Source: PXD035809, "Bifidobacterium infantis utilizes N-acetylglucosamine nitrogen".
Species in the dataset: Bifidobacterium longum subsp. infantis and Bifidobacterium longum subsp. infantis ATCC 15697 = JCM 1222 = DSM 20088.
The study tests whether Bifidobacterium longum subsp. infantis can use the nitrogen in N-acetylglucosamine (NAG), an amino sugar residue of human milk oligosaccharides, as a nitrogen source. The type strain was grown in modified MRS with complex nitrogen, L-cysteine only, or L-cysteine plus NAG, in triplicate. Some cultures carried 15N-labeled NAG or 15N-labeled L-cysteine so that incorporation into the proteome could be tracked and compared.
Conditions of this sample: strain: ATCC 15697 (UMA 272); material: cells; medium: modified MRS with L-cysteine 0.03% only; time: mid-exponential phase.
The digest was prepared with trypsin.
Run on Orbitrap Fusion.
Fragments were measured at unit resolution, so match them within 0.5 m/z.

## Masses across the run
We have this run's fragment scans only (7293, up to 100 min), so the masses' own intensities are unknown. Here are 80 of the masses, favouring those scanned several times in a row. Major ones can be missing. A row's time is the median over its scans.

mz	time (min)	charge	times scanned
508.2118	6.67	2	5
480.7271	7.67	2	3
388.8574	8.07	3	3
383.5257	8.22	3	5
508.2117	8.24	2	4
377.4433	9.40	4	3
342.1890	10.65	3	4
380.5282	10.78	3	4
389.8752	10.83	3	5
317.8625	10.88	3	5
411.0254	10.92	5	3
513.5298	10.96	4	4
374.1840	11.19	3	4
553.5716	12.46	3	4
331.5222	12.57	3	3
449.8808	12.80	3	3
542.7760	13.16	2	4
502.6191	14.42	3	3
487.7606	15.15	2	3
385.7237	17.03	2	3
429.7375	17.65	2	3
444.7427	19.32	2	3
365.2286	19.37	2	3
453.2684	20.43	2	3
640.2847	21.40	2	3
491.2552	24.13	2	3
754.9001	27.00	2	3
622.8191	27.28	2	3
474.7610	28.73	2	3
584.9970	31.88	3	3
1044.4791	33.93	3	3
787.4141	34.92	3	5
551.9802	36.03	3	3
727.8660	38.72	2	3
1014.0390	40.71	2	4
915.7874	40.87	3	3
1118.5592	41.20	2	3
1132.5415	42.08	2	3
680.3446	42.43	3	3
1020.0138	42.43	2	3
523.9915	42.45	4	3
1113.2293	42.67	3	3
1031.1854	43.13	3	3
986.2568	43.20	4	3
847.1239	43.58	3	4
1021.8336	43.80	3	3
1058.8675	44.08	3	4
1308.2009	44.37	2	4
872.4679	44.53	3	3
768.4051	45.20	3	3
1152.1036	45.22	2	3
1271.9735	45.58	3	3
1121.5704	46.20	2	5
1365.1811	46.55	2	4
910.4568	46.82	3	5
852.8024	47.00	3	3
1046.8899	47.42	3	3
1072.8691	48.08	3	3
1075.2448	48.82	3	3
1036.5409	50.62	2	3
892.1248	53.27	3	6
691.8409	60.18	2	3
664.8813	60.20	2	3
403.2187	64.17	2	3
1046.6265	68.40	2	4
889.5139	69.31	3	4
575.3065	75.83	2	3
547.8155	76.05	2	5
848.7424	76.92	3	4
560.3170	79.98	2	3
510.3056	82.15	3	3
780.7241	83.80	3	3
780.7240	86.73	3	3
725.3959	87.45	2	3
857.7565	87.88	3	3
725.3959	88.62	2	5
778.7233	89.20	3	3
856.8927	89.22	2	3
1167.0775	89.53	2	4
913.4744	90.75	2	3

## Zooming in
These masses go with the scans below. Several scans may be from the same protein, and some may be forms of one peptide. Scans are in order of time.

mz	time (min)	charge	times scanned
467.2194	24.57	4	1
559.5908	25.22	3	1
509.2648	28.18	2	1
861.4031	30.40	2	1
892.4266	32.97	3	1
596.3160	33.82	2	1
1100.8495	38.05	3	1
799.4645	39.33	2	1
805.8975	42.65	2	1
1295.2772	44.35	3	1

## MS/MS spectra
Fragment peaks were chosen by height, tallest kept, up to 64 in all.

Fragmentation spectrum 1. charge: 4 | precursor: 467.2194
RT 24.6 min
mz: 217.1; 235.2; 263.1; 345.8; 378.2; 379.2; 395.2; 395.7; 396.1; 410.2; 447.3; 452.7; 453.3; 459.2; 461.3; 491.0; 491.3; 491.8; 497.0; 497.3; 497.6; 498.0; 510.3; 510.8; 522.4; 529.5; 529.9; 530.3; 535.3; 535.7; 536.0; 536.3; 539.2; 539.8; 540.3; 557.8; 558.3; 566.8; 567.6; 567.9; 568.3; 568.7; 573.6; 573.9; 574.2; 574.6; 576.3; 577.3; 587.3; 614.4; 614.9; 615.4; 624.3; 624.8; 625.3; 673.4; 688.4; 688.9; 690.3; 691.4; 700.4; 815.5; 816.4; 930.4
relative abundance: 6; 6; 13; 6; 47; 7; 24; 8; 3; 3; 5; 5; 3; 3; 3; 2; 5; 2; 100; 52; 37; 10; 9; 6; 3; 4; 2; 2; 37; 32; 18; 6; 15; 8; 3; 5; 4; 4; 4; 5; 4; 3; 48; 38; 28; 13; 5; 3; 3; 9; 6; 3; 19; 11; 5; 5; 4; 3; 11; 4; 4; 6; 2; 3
Plausible peptides:
* FDDIKDIDDVNEYHK, probability 0.99
Assignments: a2 235.2; b2 263.1; b3 378.2; b3 M+1 379.2; y6++ 395.2; y3 447.3; y7++ 452.7; b4 491.3; y12+++ 497.0; y8++ 510.3; y13+++ 535.3; b9++ 539.2; y9++ 566.8; y14+++ 573.6; b14+++ 574.2; y4 576.3; y4 M+1 577.3; y10++ 624.3; y11++ 688.4; y5 690.3; y5 M+1 691.4

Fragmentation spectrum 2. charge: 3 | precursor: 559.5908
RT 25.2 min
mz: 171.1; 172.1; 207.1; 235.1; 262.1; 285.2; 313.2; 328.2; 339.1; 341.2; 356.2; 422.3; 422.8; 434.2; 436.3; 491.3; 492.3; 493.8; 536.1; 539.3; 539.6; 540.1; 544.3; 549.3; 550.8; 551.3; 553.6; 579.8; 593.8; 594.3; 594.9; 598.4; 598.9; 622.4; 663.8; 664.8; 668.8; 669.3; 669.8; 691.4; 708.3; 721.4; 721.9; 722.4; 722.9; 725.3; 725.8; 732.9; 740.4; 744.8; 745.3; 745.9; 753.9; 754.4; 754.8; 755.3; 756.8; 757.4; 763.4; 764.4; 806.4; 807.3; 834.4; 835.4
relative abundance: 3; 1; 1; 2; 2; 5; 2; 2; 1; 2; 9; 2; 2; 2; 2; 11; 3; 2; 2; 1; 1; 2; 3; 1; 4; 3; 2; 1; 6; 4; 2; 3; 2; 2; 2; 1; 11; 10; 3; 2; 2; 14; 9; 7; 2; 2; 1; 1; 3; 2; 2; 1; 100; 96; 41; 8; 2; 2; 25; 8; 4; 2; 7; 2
Plausible peptides:
* AVGLYHMVDEAGGDDK, probability 0.99
Assignments: b2 171.1; b4 341.2; y4 434.2; b8++ 436.3; y5 491.3; y5 M+1 492.3; b9++ 493.8; y6-H2O 544.3; b11++ 593.8; y12++ 668.8; y7 691.4; y13++ 725.3; y14++ 753.9; y8 806.4; y8 M+1 807.3

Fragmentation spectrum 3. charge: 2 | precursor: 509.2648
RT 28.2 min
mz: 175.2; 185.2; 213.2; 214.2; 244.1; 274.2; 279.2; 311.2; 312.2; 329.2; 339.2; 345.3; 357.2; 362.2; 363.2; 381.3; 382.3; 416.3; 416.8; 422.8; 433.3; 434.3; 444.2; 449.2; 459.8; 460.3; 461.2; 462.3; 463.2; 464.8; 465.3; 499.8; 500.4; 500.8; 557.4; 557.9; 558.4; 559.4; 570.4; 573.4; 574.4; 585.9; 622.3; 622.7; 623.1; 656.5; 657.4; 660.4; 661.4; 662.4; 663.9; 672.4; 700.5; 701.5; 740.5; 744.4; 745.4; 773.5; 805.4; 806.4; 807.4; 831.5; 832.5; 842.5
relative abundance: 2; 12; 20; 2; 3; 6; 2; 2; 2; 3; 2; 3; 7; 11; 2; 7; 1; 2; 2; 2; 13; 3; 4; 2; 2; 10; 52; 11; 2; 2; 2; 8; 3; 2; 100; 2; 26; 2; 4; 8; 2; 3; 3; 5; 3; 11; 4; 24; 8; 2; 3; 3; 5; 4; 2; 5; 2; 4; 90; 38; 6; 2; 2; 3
Plausible peptides:
* VLC[+45.9877]VPADVR, probability 0.90
Assignments: y1 175.2; a2 185.2; b2 213.2; y2 274.2; y5++ 279.2; b3 362.2; b3 M+1 363.2; a4 433.3; y4 460.3; b4 461.2; b4 M+1 462.3; precursor-H2O++ 500.4; y5 557.4; b5 558.4; b5 M+1 559.4; y6 656.5; y6 M+1 657.4; b7 744.4; b7 M+1 745.4; y7 805.4; y7 M+1 806.4

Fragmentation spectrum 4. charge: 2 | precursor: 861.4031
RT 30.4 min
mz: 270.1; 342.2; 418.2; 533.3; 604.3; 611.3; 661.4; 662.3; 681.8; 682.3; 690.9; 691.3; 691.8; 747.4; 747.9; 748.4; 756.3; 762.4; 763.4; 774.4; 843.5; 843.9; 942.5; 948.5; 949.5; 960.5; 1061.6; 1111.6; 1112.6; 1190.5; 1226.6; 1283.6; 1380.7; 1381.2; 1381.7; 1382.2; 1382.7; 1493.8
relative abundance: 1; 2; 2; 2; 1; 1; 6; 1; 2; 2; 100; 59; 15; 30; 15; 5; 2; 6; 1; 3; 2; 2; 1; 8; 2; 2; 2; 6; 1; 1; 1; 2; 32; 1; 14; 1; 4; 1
Plausible peptides:
* EVLPGDYWTGADAAEK, probability 0.99
Assignments: b3 342.2; y5 533.3; y6 604.3; y7 661.4; y7 M+1 662.3; y13++ 690.9; y14++ 747.4; y8 762.4; y8 M+1 763.4; b7 774.4; b8-H2O 942.5; y9 948.5; y9 M+1 949.5; b8 960.5; b9 1061.6; y10 1111.6; y10 M+1 1112.6; y12 1283.6; y13 1380.7

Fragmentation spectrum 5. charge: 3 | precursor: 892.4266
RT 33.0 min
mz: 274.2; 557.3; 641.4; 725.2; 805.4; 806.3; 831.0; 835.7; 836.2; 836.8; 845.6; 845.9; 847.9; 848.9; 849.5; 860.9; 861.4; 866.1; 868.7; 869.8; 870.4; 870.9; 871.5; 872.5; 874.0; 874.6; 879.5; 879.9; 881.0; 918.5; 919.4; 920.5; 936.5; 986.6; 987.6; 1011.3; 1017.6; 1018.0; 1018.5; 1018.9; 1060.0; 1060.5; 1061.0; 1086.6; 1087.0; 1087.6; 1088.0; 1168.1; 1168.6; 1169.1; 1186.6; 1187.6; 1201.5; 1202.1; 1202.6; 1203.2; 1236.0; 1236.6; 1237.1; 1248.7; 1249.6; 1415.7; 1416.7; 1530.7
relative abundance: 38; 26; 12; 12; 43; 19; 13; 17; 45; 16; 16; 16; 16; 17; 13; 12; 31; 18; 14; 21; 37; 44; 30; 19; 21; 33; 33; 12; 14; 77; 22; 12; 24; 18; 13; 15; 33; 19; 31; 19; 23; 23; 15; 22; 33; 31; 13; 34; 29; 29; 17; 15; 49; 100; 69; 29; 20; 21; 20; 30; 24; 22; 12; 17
Relative to scan 3, the neutral mass is about 1657.74 Da heavier. Recurring here: scan 3's y2, y5 and y7.
Plausible peptides:
* AVGLYHMVDEAGGDDKVLC[+45.9877]VPADVR, probability 0.90
Assignments: y2 274.2; y5 557.3; b6 641.4; y7 805.4; y7 M+1 806.3; y16++ 845.6; b17-H2O++ or b17-NH3++ 870.9; b17++ 879.5; y8 918.5; y8 M+1 919.4; b9 986.6; b9 M+1 987.6; y9 1017.6; y19++ 1018.0; b20++ 1060.0; y20++ 1086.6; a10 1087.6; y21++ 1168.1; b11 1186.6; b11 M+1 1187.6; b23++ 1201.5; b14 1415.7; b14 M+1 1416.7; b15 1530.7

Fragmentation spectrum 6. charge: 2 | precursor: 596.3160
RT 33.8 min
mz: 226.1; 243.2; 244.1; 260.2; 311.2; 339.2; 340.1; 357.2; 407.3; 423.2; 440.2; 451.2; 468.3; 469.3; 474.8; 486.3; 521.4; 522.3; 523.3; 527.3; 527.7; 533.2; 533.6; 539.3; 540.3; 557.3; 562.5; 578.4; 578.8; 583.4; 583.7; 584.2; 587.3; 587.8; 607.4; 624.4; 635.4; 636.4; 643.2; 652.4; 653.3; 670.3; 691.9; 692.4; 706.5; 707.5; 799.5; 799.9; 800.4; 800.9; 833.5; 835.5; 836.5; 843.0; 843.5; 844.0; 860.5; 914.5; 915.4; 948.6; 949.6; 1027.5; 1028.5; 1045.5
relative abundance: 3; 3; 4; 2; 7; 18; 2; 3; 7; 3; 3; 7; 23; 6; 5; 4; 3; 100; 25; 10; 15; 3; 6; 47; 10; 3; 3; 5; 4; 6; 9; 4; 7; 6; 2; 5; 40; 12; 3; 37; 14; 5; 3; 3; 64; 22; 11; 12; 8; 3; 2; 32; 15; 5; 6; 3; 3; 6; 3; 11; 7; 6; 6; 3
Plausible peptides:
* ENLEAIDFLK, probability 0.99
Assignments: b2-H2O 226.1; y2-NH3 243.2; b2 244.1; y2 260.2; b3-H2O 339.2; b3 357.2; y3 407.3; b4-H2O 468.3; y8++ 474.8; b4 486.3; y4 522.3; y4 M+1 523.3; b5-H2O 539.3; b5 557.3; precursor-H2O++ 587.3; y5 635.4; y5 M+1 636.4; b6-H2O 652.4; b6 670.3; y6 706.5; y6 M+1 707.5; y7 835.5; y7 M+1 836.5; b8-H2O 914.5; y8 948.6; y8 M+1 949.6; b9-H2O 1027.5; b9 1045.5

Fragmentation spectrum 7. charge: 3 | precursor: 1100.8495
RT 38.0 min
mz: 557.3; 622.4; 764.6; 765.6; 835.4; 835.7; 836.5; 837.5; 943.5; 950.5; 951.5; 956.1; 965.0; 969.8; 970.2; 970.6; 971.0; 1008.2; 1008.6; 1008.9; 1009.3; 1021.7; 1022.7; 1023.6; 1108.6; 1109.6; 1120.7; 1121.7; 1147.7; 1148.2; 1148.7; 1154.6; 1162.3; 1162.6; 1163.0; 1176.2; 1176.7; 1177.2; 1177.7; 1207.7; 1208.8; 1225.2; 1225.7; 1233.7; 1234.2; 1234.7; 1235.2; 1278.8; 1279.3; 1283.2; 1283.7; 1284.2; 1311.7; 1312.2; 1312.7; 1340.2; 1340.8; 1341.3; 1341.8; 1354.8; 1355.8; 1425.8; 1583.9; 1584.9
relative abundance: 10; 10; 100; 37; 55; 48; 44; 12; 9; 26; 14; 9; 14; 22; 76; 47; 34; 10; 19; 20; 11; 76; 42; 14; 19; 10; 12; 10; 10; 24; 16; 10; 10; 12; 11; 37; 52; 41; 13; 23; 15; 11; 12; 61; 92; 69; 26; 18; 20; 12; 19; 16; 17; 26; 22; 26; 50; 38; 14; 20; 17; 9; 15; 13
Plausible peptides:
* YDDPMGGVDGTPGEQVVGTAFSVWAPNAHAVR, probability 0.90
Assignments: b5 622.4; y7 764.6; y7 M+1 765.6; b8 835.4; y8 835.7; b9 950.5; b9 M+1 951.5; b20-H2O++ 965.0; y29+++ 970.2; y30+++ 1008.6; y9 1021.7; y9 M+1 1022.7; b11 1108.6; b11 M+1 1109.6; y10 1120.7; y10 M+1 1121.7; y22++ 1147.7; y23++ 1176.2; y11 1207.7; y11 M+1 1208.8; y24++ or b24++ 1233.7; a13 1234.7; y25++ 1283.2; y26++ 1311.7; y27++ 1340.2; y12 1354.8; y12 M+1 1355.8; y13 1425.8; y15 1583.9; y15 M+1 1584.9

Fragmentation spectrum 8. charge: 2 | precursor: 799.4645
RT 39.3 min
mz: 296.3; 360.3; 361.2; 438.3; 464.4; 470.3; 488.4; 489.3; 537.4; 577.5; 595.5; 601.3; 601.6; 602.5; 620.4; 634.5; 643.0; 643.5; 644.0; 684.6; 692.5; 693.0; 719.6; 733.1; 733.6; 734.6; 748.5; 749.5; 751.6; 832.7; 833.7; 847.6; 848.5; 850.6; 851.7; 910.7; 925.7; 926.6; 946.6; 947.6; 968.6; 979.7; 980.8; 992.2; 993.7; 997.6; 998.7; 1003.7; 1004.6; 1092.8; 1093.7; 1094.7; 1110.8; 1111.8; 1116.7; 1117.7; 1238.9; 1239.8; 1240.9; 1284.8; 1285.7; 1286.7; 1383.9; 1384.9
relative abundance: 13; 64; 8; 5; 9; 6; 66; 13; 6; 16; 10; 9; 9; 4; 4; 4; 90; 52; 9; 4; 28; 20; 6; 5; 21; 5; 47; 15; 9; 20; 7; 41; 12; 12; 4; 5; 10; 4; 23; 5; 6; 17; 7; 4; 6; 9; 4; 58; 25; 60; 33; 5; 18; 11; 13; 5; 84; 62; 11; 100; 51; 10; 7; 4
Plausible peptides:
* ITVPALGVVFLKPED, probability 0.99
Assignments: b3-H2O 296.3; y3 360.3; y3 M+1 361.2; b5-H2O 464.4; y4-H2O 470.3; y4 488.4; y4 M+1 489.3; b6-H2O 577.5; b6 595.5; y5 601.3; b7-H2O 634.5; y12++ 643.0; y13++ 692.5; b14++ 733.1; b8-H2O 733.6; b8-H2O M+1 734.6; y6 748.5; y6 M+1 749.5; b8 751.6; b9-H2O 832.7; y7 847.6; y7 M+1 848.5; b9 850.6; b9 M+1 851.7; y8 946.6; y8 M+1 947.6; b10-H2O 979.7; b10-H2O M+1 980.8; b10 997.6; b10 M+1 998.7; y9 1003.7; y9 M+1 1004.6; b11-H2O 1092.8; b11-H2O M+1 1093.7; b11 1110.8; b11 M+1 1111.8; y10 1116.7; y10 M+1 1117.7; b12 1238.9; b12 M+1 1239.8; y12 1284.8; y12 M+1 1285.7; y13 1383.9; y13 M+1 1384.9

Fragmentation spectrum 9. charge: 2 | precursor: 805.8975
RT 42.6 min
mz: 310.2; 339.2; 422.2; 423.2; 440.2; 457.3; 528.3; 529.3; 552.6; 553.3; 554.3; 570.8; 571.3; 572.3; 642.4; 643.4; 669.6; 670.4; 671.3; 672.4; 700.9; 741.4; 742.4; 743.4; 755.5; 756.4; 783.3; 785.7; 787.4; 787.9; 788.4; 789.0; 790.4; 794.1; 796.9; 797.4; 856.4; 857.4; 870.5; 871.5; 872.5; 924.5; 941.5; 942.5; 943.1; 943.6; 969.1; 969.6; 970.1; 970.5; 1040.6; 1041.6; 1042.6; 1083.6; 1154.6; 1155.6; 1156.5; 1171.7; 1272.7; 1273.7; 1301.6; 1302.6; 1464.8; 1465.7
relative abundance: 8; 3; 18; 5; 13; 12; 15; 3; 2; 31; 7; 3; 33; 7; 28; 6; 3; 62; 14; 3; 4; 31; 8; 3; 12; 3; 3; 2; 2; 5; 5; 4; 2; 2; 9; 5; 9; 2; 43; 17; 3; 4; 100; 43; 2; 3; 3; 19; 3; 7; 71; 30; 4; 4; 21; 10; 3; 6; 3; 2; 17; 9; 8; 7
Plausible peptides:
* [Gln->pyro-Glu]-QVQTMVADLNAFYK, probability 0.99
Assignments: y2 310.2; b3 339.2; b4-H2O 422.2; b4 440.2; y3 457.3; y4 528.3; y4 M+1 529.3; b5-H2O 553.3; b5 571.3; b5 M+1 572.3; y5 642.4; y5 M+1 643.4; b6 670.4; b6 M+1 671.3; y12++ 700.9; b7 741.4; b7 M+1 742.4; y6 755.5; y6 M+1 756.4; precursor-H2O++ 796.9; b8 856.4; b8 M+1 857.4; y7 870.5; y7 M+1 871.5; y8-NH3 924.5; y8 941.5; y8 M+1 942.5; b9 969.6; y9 1040.6; y9 M+1 1041.6; b10 1083.6; b11 1154.6; b11 M+1 1155.6; y10 1171.7; y11 1272.7; b12 1301.6; b12 M+1 1302.6; b13 1464.8; b13 M+1 1465.7

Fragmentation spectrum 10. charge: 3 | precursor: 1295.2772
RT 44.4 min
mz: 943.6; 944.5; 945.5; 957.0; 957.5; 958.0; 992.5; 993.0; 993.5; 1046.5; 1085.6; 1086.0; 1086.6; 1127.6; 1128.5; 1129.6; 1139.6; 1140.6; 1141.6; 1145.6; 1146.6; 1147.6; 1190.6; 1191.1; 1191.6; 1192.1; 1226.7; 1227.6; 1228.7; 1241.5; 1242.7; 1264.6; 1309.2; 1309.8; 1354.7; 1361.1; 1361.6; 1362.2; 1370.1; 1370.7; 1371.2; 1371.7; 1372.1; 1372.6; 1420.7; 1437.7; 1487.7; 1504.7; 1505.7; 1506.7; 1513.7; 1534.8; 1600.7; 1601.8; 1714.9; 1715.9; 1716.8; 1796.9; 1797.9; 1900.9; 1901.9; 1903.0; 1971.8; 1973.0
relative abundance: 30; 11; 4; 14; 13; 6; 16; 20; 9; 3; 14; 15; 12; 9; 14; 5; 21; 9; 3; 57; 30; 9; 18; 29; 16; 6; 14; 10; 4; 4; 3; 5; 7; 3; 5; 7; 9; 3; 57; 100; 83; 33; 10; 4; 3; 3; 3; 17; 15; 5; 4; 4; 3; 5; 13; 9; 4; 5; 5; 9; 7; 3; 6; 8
Plausible peptides:
* ALADFADLNDVPDFPIWAPDMAGSGASPVPSEVDSGPR, probability 0.90
Assignments: y9 943.6; y9 M+1 944.5; y20++ 957.0; y21++ 992.5; b10 1046.5; y22++ 1085.6; b11-H2O 1127.6; b11-NH3 1128.5; b11-NH3 M+1 1129.6; y11 1139.6; y11 M+1 1140.6; b11 1145.6; b11 M+1 1146.6; y24++ 1190.6; y12 1226.7; y12 M+1 1227.6; b12 1242.7; y14 1354.7; y27-H2O++ 1361.1; y27++ 1370.1; b14-NH3 1487.7; b14 1504.7; b14 M+1 1505.7; b15 1601.8; b16 1714.9; b16 M+1 1715.9; b17 1900.9; b17 M+1 1901.9

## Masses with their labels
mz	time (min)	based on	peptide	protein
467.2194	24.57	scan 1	FDDIKDIDDVNEYHK	ppa
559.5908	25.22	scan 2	AVGLYHMVDEAGGDDK	ppa
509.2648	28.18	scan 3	VLC[+45.9877]VPADVR	ppa
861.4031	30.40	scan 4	EVLPGDYWTGADAAEK	ppa
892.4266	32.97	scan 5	AVGLYHMVDEAGGDDKVLC[+45.9877]VPADVR	ppa
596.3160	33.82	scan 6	ENLEAIDFLK	glgB
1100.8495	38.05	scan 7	YDDPMGGVDGTPGEQVVGTAFSVWAPNAHAVR	glgB
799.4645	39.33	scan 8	ITVPALGVVFLKPED	glgB
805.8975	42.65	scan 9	[Gln->pyro-Glu]-QVQTMVADLNAFYK	glgB
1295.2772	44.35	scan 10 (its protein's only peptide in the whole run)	ALADFADLNDVPDFPIWAPDMAGSGASPVPSEVDSGPR	Alpha/beta hydrolase fold protein (B7GUJ3) (rests on one peptide)

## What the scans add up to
- Scans 1, 2, 3, 4 and 5: 5 peptides of Inorganic pyrophosphatase (ppa, B7GTW6). These scans cover residues 78-117 and 135-150 of its 164 residues.
- Scans 6, 7, 8 and 9: 4 peptides of 1,4-alpha-glucan branching enzyme GlgB (glgB, B7GT06). These scans cover residues 149-180, 457-466, 622-635 and 736-750 of its 750 residues.